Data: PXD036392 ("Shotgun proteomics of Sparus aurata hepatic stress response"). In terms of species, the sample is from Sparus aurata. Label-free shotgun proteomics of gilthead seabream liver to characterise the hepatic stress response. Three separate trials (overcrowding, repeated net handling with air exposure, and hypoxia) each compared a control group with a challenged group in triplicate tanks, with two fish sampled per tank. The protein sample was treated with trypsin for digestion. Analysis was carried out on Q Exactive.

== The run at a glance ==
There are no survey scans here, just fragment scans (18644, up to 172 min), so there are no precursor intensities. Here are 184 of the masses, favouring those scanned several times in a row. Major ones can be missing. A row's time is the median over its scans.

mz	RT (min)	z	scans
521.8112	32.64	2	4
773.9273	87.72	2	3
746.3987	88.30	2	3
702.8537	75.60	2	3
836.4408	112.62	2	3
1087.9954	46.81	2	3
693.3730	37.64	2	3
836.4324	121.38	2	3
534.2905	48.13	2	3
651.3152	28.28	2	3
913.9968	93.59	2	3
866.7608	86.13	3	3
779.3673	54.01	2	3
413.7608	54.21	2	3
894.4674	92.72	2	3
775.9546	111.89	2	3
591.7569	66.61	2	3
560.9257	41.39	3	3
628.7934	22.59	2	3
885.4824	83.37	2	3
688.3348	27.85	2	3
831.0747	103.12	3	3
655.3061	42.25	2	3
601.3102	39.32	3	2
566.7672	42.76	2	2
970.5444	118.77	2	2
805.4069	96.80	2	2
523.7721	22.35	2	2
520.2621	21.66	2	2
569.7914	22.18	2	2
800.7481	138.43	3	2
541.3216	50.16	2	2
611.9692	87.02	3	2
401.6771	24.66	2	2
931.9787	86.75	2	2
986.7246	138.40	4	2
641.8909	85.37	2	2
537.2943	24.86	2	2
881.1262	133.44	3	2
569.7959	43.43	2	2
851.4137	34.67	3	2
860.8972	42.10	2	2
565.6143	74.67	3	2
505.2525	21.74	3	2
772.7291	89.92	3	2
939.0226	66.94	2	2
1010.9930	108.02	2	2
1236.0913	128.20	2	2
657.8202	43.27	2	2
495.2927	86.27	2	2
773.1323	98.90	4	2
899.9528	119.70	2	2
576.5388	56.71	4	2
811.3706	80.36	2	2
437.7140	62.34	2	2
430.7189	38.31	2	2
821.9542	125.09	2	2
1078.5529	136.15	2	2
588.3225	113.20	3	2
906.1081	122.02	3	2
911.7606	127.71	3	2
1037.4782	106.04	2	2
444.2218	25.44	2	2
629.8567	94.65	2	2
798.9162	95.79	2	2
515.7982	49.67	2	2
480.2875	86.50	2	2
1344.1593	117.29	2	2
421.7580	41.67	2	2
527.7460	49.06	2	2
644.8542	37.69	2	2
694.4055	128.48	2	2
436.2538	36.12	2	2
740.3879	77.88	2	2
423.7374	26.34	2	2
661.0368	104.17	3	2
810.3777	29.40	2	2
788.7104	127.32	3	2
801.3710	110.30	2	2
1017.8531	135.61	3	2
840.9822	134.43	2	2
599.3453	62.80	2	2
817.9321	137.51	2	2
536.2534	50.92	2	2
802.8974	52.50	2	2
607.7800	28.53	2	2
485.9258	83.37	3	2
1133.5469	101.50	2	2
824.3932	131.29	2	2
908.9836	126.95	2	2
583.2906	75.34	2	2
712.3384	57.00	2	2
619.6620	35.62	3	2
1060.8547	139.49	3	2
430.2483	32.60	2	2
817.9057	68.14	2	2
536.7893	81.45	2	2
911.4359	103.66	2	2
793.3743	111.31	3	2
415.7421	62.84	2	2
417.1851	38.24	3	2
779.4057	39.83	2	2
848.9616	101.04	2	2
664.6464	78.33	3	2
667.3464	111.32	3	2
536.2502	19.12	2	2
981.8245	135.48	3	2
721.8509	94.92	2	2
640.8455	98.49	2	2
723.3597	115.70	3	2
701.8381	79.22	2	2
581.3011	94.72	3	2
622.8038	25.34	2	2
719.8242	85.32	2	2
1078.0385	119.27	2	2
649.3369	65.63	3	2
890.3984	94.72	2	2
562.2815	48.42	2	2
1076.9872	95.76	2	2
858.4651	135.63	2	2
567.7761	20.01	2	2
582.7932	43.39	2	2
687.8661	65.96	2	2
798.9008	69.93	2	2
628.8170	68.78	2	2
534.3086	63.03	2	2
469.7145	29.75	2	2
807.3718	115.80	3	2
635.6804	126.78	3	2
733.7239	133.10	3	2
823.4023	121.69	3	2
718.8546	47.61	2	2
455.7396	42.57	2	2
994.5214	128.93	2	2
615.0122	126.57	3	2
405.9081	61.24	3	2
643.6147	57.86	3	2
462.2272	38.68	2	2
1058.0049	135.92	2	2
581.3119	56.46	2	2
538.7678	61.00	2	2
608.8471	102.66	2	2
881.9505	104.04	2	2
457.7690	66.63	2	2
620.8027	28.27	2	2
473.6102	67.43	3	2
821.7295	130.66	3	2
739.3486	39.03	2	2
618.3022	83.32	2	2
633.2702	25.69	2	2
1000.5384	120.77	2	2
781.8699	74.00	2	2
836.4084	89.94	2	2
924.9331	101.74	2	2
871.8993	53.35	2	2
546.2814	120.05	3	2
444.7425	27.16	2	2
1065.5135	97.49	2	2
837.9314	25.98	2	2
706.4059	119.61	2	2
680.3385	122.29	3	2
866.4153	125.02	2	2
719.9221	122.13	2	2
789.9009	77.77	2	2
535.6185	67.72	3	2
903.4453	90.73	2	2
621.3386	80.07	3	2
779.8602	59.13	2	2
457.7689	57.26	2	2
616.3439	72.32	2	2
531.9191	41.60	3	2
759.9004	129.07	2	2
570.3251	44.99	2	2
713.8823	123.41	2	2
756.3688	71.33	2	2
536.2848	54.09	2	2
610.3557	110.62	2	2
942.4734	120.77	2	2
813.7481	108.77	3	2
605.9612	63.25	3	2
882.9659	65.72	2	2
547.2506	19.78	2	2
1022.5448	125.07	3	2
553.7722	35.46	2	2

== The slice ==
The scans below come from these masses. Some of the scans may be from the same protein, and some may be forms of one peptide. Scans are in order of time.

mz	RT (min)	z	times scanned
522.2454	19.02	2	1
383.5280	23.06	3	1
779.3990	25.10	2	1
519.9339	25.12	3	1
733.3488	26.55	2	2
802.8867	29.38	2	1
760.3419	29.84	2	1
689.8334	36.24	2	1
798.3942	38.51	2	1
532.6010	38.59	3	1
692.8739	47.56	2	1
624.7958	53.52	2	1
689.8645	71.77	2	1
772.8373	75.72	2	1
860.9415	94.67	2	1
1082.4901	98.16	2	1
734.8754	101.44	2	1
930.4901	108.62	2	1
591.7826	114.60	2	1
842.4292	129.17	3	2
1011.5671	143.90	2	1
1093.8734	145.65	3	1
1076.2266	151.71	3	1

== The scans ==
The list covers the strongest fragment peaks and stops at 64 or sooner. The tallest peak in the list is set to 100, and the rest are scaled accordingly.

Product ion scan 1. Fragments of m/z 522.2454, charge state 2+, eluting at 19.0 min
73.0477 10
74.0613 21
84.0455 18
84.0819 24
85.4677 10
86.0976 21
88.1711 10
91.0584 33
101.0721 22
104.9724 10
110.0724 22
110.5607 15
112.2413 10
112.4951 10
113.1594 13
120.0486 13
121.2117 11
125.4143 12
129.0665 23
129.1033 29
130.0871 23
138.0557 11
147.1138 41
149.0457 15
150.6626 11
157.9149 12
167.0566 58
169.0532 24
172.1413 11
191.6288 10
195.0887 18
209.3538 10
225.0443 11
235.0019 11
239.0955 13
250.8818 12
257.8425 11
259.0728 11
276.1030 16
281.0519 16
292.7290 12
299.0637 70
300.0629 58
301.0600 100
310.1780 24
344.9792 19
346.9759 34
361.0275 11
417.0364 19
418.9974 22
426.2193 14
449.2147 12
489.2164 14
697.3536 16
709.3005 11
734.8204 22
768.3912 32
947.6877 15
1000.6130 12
Putative peptide: GAM[Oxidation]ATNTAYK - high
Protein: Thiosulfate sulfurtransferase like domain containing 1 (tstd1, A0A671WG43)
What each peak is:
74.0613 imm(T)
84.0819 imm(K-17)
101.0721 a2
129.0665 b2
129.1033 y1-18
130.0871 y1-17
147.1138 y1
276.1030 b3
310.1780 y2
449.2147 y8-18^2
697.3536 y6
768.3912 y7

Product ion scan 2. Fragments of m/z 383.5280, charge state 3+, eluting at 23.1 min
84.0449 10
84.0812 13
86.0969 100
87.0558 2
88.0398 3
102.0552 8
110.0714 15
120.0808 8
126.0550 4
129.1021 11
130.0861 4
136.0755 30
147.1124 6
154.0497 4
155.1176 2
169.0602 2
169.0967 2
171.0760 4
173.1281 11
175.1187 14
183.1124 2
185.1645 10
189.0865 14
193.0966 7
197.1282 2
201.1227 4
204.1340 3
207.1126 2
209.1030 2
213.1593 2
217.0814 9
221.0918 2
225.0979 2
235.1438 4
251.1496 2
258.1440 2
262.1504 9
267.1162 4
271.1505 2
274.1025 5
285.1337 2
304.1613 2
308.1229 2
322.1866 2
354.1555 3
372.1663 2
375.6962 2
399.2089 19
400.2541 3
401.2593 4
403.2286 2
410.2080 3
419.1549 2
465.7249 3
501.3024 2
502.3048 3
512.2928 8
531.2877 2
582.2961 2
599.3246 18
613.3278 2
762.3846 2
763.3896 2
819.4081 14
Putative peptide: LSEGYSIHSR - high
Protein: Proteasome subunit beta (PSMB1, A0A671U3W2)
What each peak is:
84.0449 imm(E-18)
86.0969 imm(L/I)
102.0552 imm(E)
110.0714 imm(H)
136.0755 imm(Y)
173.1281 a2
175.1187 y1
183.1124 b2-18
189.0865 int SE-28
193.0966 int GY-28
201.1227 b2
217.0814 int SE
221.0918 int GY
225.0979 int HS
251.1496 int IH
262.1504 y2
274.1025 int SEG
308.1229 int GYS
399.2089 y3
410.2080 y7^2
465.7249 y8-18^2
512.2928 y4
582.2961 y5-17
599.3246 y5
762.3846 y6
819.4081 y7

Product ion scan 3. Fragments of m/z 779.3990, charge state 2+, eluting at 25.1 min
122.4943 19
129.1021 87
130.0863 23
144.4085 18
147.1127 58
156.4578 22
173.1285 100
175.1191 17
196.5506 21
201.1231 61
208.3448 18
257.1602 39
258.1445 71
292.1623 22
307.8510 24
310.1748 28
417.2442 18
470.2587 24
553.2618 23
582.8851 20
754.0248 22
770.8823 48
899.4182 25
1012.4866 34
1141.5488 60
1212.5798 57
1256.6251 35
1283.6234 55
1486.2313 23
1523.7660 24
Putative peptide: TVSPDRNELEAAQK - high
Protein: Karyopherin (importin) beta 1 (KPNB1, A0A671W3J0)
What each peak is:
129.1021 y1-18
130.0863 y1-17
147.1127 y1
173.1285 a2
201.1231 b2
257.1602 y2-18
258.1445 y2-17
417.2442 y4
770.8823 precursor-17^2
899.4182 b8
1141.5488 b10
1212.5798 b11
1283.6234 b12

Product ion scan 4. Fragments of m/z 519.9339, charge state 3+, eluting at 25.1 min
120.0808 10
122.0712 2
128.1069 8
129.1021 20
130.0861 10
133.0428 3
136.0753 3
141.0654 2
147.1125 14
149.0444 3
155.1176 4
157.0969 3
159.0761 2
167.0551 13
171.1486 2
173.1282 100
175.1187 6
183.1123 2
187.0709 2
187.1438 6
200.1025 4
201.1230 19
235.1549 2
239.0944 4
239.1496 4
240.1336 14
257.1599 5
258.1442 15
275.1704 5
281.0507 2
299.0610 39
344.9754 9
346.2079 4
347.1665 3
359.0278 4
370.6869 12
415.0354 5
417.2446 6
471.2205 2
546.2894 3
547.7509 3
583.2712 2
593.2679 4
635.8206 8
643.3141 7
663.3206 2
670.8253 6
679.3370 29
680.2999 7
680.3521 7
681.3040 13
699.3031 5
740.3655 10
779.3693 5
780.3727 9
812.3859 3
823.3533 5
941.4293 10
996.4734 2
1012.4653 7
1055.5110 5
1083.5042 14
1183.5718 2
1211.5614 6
The same neutral mass as scan 3, in a different charge state and at about the same time. Shared peaks include scan 3's b2, y1 and y4.
Putative peptide: TVSPDRNELEAAQK - high
Protein: Karyopherin (importin) beta 1 (KPNB1, A0A671W3J0)
What each peak is:
129.1021 y1-18
130.0861 y1-17
147.1125 y1
173.1282 a2
183.1123 b2-18
200.1025 int AQ
201.1230 b2
257.1599 y2-18
258.1442 y2-17
275.1704 y2
346.2079 y3
417.2446 y4
546.2894 y5
635.8206 y11^2
670.8253 y12-17^2
679.3370 y12^2

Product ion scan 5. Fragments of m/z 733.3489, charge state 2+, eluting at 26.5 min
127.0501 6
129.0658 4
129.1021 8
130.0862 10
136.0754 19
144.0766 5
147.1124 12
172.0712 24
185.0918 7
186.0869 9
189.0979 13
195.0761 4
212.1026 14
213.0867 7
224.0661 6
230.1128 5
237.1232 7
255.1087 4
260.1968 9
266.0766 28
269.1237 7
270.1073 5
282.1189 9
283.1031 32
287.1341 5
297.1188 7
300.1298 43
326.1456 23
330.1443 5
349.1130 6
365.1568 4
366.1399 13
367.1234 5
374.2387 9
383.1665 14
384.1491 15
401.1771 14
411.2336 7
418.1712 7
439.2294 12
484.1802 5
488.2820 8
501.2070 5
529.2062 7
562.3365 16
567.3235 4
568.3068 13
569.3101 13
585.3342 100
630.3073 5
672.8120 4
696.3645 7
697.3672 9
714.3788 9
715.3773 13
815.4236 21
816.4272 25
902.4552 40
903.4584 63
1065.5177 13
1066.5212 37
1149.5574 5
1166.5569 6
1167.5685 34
Putative peptide: NGQTYSTEPNNLK - high
Protein: Large ribosomal subunit protein eL28 (RPL28, A0A671XNM6)
What each peak is:
129.1021 y1-18
130.0862 y1-17
136.0754 imm(Y)
144.0766 a2
147.1124 y1
172.0712 b2
186.0869 int GQ
212.1026 int PN
230.1128 int QT
260.1968 y2
269.1237 int GQT-18
282.1189 b3-18
283.1031 b3-17
287.1341 int GQT
300.1298 b3
326.1456 int PNN
374.2387 y3
383.1665 b4-18
384.1491 b4-17
401.1771 b4
439.2294 int PNNL
488.2820 y4
568.3068 y5-17
585.3342 y5
696.3645 y6-18
714.3788 y6
815.4236 y7
902.4552 y8
1065.5177 y9
1166.5569 y10

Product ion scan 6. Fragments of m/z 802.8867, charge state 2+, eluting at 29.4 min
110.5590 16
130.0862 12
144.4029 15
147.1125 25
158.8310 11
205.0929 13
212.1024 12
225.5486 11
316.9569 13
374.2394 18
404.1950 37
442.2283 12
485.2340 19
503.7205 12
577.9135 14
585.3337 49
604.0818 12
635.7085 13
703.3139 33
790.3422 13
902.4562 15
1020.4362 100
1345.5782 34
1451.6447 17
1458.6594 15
Putative peptide: RN[Ammonia-loss]GQTYSTEPNNLK - very low; alternatively RNGQ[Ammonia-loss]TYSTEPNNLK - very low
Localization is not certain.
Protein: Large ribosomal subunit protein eL28 (RPL28, A0A671XNM6), if the peptide is right
What each peak is, taking the likeliest candidate:
130.0862 y1-17
147.1125 y1
212.1024 int PN
374.2394 y3
585.3337 y5
703.3139 b6
790.3422 b7
902.4562 y8
1020.4362 b9
1345.5782 b12
1458.6594 b13

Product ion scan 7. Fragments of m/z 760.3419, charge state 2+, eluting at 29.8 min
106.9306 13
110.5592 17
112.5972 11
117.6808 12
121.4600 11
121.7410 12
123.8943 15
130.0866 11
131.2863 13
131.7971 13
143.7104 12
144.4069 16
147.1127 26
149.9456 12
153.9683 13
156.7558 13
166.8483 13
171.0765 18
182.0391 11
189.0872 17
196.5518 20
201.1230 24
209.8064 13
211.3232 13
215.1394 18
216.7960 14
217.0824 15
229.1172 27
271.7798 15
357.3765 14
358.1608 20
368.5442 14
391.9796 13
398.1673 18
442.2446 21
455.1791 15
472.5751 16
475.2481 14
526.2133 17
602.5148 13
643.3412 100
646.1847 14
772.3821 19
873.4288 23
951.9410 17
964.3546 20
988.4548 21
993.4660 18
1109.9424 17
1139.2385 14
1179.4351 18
Putative peptide: LDTSDDTEPADNVK - high
Protein: Carotenoid-cleaving dioxygenase, mitochondrial (BCO2, A0A671YIU8)
What each peak is:
130.0866 y1-17
147.1127 y1
201.1230 a2
229.1172 b2
398.1673 int PADN
475.2481 y4
643.3412 y6
772.3821 y7
873.4288 y8
988.4548 y9

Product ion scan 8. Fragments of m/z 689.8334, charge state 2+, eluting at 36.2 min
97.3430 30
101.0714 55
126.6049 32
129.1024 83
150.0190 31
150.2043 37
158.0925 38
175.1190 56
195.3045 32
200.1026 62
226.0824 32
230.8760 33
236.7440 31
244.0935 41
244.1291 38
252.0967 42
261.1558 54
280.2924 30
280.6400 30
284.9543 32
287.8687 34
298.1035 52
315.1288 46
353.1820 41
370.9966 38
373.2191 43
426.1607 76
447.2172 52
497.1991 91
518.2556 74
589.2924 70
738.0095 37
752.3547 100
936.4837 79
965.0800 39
Putative peptide: QDAQALYAAGENK - high
Protein: Annexin (ANXA11, A0A671XPV3)
What each peak is:
101.0714 a1
129.1024 y1-18
200.1026 int AQ
226.0824 b2-18
244.0935 b2
244.1291 y2-17
261.1558 y2
298.1035 b3-17
315.1288 b3
426.1607 b4-17
447.2172 y4
497.1991 b5-17
518.2556 y5
589.2924 y6
752.3547 y7
936.4837 y9

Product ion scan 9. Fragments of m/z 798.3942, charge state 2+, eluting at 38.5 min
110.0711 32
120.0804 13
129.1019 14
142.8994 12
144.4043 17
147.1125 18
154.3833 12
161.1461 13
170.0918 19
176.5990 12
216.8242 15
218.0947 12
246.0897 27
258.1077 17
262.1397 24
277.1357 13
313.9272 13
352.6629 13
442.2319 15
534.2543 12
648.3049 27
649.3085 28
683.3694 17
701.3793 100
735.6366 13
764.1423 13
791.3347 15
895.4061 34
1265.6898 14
Putative peptide: NMEGVQHVPLTQDK - fairly high
Protein: Proteasome subunit beta (PSMB1, A0A671U3W2)
What each peak is:
110.0711 imm(H)
129.1019 y1-18
147.1125 y1
218.0947 a2
246.0897 b2
262.1397 y2
683.3694 y6-18
701.3793 y6
895.4061 b8

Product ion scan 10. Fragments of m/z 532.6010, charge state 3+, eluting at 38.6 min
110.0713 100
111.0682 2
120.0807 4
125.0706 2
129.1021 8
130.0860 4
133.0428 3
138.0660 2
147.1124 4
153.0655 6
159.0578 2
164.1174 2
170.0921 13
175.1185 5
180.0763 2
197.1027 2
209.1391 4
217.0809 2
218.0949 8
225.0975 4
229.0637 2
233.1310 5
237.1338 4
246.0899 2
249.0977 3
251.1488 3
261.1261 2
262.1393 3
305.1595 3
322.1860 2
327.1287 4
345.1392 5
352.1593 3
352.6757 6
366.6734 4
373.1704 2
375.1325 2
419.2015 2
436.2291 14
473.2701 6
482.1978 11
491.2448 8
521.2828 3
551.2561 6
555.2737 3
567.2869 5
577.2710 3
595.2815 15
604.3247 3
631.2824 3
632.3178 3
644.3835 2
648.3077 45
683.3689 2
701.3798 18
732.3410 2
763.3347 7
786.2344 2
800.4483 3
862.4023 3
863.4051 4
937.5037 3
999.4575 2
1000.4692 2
The same neutral mass as scan 9, in a different charge state and at about the same time. The peaks in common include scan 9's b2, y1, y2 and y6.
Putative peptide: NMEGVQHVPLTQDK - high
Protein: Proteasome subunit beta (PSMB1, A0A671U3W2)
What each peak is:
110.0713 imm(H)
129.1021 y1-18
130.0860 y1-17
147.1124 y1
209.1391 int HV-28
218.0949 a2
229.0637 b2-17
237.1338 int HV
246.0899 b2
262.1393 y2
327.1287 int TQD-18
345.1392 int TQD
373.1704 y3-17
375.1325 b3
491.2448 y4
555.2737 int PLTQD
595.2815 b11-17^2
604.3247 y5
683.3689 y6-18
701.3798 y6
800.4483 y7
937.5037 y8
Probable second peptide in the scan: HSEQIHVDPDNFR [z=3] - y1 175.1185, b2 225.0975, y2 322.1860, y3 436.2291, b4 482.1978, y4 551.2561, y5 648.3077, b6 732.3410, y6 763.3347, y7 862.4023, y8 999.4575

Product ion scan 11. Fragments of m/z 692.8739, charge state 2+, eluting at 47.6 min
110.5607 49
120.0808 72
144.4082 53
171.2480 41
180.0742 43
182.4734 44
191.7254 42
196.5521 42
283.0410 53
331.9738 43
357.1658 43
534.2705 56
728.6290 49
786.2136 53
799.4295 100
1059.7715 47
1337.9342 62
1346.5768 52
Putative peptide: unidentified

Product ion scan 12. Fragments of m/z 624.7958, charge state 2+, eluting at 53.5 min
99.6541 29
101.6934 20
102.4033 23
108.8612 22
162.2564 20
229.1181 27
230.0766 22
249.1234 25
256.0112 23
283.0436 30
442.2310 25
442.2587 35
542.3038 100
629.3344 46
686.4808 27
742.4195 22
Putative peptide: EFDDLSPAAQR - fairly high
Protein: Calcium-transporting ATPase (ATP2A2, A0A671UQP5)
What each peak is:
249.1234 a2
542.3038 y5
629.3344 y6
742.4195 y7

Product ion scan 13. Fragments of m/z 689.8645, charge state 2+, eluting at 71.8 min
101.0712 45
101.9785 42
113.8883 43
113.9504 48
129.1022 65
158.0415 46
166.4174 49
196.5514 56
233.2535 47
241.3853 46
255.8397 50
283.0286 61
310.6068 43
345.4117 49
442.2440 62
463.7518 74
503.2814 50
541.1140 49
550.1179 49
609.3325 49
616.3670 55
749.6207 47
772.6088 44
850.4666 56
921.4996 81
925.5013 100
Putative peptide: IDQTAYALDAAVK - fairly high
Protein: Aminopeptidase (ERAP1, A0A671WWW6)
What each peak is:
101.0712 imm(Q)
129.1022 y1-18
503.2814 y5
616.3670 y6
850.4666 y8
921.4996 y9

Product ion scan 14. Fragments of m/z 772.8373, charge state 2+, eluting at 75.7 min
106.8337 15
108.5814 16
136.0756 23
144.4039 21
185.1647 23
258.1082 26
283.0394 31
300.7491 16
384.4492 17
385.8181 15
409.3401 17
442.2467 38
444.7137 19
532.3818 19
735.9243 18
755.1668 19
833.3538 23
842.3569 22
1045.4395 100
Putative peptide: EAGLEPDTFYC[Carbamidomethyl]SR - fairly high
Protein: alanine transaminase (LOC115572309, A0A671Y7B2)
What each peak is:
136.0756 imm(Y)
258.1082 b3
833.3538 y6
1045.4395 y8

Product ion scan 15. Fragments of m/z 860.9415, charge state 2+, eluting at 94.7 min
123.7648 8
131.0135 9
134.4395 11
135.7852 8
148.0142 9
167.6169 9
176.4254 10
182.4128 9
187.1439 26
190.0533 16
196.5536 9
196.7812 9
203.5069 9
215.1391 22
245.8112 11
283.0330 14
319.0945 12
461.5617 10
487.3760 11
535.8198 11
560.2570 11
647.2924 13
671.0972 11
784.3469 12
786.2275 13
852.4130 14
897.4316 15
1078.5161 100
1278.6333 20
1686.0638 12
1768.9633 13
Putative peptide: TLVESLPEENYASLR - fairly high
Protein: Rho GTPase activating protein 1 (ARHGAP1, A0A671YF48)
What each peak is:
187.1439 a2
215.1391 b2
852.4130 y7
1078.5161 y9
1278.6333 y11

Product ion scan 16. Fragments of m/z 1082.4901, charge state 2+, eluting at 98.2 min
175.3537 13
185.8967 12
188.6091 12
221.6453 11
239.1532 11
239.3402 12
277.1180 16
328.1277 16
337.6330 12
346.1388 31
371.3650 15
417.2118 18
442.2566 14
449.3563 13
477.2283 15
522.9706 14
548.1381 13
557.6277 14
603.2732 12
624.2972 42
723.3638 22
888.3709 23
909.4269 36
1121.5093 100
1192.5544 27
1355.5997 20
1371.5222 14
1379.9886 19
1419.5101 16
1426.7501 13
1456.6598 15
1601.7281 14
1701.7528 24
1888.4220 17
Putative peptide: EFSVTGSTYAPDGEVFQDSK - high
Protein: Calcium-transporting ATPase (ATP2A2, A0A671UQP5)
What each peak is:
277.1180 b2
346.1388 b3-18
477.2283 y4
603.2732 b6-18
624.2972 y5
723.3638 y6
909.4269 y8
1121.5093 y10
1192.5544 y11
1355.5997 y12
1456.6598 y13
1701.7528 y16

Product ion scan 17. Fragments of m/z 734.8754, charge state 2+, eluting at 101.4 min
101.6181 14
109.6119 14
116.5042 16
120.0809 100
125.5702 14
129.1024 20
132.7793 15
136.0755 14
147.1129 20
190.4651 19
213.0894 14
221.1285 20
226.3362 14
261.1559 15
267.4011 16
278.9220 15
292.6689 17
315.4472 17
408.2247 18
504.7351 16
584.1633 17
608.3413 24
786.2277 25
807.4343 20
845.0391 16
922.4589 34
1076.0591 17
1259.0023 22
Putative peptide: LGFTQDAQSLFNK - high
Protein: Interferon-induced protein with tetratricopeptide repeats 1-like (LOC115590993, A0A671URK2)
What each peak is:
120.0809 imm(F)
129.1024 y1-18
147.1129 y1
261.1559 y2
408.2247 y3
608.3413 y5
807.4343 y7
922.4589 y8

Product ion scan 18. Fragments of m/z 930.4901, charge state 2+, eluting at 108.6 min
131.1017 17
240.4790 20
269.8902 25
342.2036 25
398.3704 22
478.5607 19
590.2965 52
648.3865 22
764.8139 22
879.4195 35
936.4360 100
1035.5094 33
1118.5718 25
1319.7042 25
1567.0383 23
Putative peptide: LLDEAGLLVGPGTEYGQK - low
Protein: alanine transaminase (LOC115572309, A0A671Y7B2), if the peptide is right
What each peak is:
342.2036 b3
879.4195 y8
936.4360 y9
1035.5094 y10

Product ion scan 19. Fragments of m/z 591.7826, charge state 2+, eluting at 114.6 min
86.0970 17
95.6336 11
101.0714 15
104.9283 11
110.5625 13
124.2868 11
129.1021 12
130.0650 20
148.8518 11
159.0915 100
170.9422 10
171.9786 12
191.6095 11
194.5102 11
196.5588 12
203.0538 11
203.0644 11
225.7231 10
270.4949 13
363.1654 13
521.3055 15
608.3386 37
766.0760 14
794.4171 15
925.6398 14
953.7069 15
Putative peptide: SDWWSFQVK - high
Protein: Elastase 2 like (LOC115584357, A0A671X6W7)
What each peak is:
101.0714 imm(Q)
129.1021 y1-18
159.0915 imm(W)
203.0644 b2
363.1654 int SFQ
521.3055 y4
608.3386 y5
794.4171 y6

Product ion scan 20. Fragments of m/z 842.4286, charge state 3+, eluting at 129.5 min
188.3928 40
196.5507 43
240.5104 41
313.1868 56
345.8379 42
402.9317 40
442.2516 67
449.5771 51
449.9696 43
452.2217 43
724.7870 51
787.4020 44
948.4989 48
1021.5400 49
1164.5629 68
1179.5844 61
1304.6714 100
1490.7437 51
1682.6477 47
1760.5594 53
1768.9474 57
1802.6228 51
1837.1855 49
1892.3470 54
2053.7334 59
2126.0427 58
Putative peptide: VVGGVDVNAHSWPWQISLQYNR - fairly high
Protein: Elastase 2 like (LOC115584357, A0A671X6W7)
What each peak is:
313.1868 b4
452.2217 y3
948.4989 b10
1021.5400 y8
1304.6714 y10
1490.7437 y11

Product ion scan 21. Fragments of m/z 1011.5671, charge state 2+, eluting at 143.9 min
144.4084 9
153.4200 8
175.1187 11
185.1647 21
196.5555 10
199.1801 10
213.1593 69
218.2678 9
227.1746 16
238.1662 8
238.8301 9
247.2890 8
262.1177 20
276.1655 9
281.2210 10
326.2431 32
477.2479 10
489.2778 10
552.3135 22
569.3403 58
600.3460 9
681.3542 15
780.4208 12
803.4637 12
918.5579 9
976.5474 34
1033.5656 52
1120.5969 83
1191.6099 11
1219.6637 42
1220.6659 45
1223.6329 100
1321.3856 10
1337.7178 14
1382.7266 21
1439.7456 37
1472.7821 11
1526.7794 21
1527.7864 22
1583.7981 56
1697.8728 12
Putative peptide: VLLLGSGYVSGPVVEYLTR - high
Protein: Alpha-aminoadipic semialdehyde synthase, mitochondrial (AASS, A0A671V066)
What each peak is:
175.1187 y1
185.1647 a2
199.1801 int LL-28
213.1593 b2
227.1746 int LL
276.1655 y2
326.2431 b3
552.3135 y4
681.3542 y5
780.4208 y6
803.4637 b8
976.5474 y8
1033.5656 y9
1120.5969 y10
1219.6637 y11
1220.6659 y11 13C
1382.7266 y12
1439.7456 y13
1526.7794 y14
1527.7864 y14 13C
1583.7981 y15

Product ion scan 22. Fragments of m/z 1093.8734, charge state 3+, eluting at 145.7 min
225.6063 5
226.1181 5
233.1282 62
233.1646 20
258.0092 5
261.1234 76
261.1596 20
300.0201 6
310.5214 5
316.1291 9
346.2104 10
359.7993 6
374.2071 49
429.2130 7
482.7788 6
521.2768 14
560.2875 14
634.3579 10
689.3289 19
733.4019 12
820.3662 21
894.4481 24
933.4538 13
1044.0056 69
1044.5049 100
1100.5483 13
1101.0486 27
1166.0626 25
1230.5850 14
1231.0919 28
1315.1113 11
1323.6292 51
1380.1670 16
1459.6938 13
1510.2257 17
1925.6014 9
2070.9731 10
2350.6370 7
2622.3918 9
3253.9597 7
Putative peptide: LFPYIWEMLPSDATRPLEEEEFSPQVR - fairly high
Protein: Alpha-aminoadipic semialdehyde synthase, mitochondrial (AASS, A0A671V066)
What each peak is:
233.1646 a2
261.1596 b2
374.2071 int PYI
429.2130 int IWE
521.2768 b4
560.2875 int PYIW
634.3579 b5
689.3289 int PYIWE
733.4019 y6
820.3662 int PYIWEM
894.4481 y15^2
1044.0056 y18^2
1044.5049 y18^2 13C
1100.5483 y19^2
1101.0486 y19^2 13C
1166.0626 y20^2
1230.5850 y21^2
1231.0919 y21^2 13C
1315.1113 y22-17^2
1323.6292 y22^2
1380.1670 y23^2
1459.6938 y12
1510.2257 y25^2

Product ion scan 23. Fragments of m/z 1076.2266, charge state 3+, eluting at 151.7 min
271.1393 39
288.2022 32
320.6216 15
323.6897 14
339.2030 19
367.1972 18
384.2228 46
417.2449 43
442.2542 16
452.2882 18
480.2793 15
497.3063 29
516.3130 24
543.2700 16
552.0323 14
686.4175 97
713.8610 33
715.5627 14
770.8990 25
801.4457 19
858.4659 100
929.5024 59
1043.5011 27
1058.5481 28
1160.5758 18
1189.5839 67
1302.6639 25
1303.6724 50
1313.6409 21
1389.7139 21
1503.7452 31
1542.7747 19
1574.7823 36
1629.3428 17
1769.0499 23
Putative peptide: QAAIISAEGDSQAALLIANSLMEAGDGLVELR - high
Protein: Prohibitin (PHB1, A0A671W5R5)
What each peak is:
271.1393 b3
288.2022 y2
367.1972 b4-17
384.2228 b4
417.2449 y3
480.2793 b5-17
497.3063 b5
516.3130 y4
686.4175 y6
801.4457 y7
858.4659 y8
929.5024 y9
1043.5011 b11
1058.5481 y10
1189.5839 y11
1302.6639 y12
1313.6409 b14
1389.7139 y13
1503.7452 y14
1574.7823 y15

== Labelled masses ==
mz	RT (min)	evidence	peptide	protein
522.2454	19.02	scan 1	GAM[Oxidation]ATNTAYK	tstd1
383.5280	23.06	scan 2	LSEGYSIHSR	PSMB1
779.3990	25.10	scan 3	TVSPDRNELEAAQK	KPNB1
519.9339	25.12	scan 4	TVSPDRNELEAAQK	KPNB1
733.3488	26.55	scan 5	NGQTYSTEPNNLK	RPL28
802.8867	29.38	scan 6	RN[Ammonia-loss]GQTYSTEPNNLK (only a guess)	RPL28, if the peptide is right
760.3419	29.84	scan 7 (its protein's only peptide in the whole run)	LDTSDDTEPADNVK	BCO2 (rests on one peptide)
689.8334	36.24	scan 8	QDAQALYAAGENK	ANXA11
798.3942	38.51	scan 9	NMEGVQHVPLTQDK	PSMB1
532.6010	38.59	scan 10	NMEGVQHVPLTQDK	PSMB1
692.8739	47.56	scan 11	unlabelled	-
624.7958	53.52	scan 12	EFDDLSPAAQR	ATP2A2
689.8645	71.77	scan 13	IDQTAYALDAAVK	ERAP1
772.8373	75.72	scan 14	EAGLEPDTFYC[Carbamidomethyl]SR	alanine transaminase (A0A671Y7B2)
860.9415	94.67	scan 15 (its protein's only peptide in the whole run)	TLVESLPEENYASLR	ARHGAP1 (rests on one peptide)
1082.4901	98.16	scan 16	EFSVTGSTYAPDGEVFQDSK	ATP2A2
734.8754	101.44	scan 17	LGFTQDAQSLFNK	Interferon-induced protein with tetratricopeptide repeats 1-like (A0A671URK2)
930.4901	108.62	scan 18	LLDEAGLLVGPGTEYGQK (uncertain)	alanine transaminase (A0A671Y7B2), if the peptide is right
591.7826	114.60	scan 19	SDWWSFQVK	Elastase 2 like (A0A671X6W7)
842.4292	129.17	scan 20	VVGGVDVNAHSWPWQISLQYNR	Elastase 2 like (A0A671X6W7)
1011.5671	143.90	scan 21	VLLLGSGYVSGPVVEYLTR	AASS
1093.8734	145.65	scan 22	LFPYIWEMLPSDATRPLEEEEFSPQVR	AASS
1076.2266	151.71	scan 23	QAAIISAEGDSQAALLIANSLMEAGDGLVELR	PHB1

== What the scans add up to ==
- Scans 2, 9 and 10: 2 peptides of Proteasome subunit beta (PSMB1, A0A671U3W2). These scans cover residues 53-62 and 181-194 of its 237 residues.
- Scans 12 and 16: 2 peptides of Calcium-transporting ATPase (ATP2A2, A0A671UQP5). These scans cover residues 381-400 and 655-665 of its 1042 residues.
- Scans 19 and 20: 2 peptides of Elastase 2 like (LOC115584357, A0A671X6W7). These scans cover residues 30-51 and 188-196 of its 268 residues.
- Scans 21 and 22: 2 peptides of Alpha-aminoadipic semialdehyde synthase, mitochondrial (AASS, A0A671V066). These scans cover residues 422-448 and 486-504 of its 930 residues.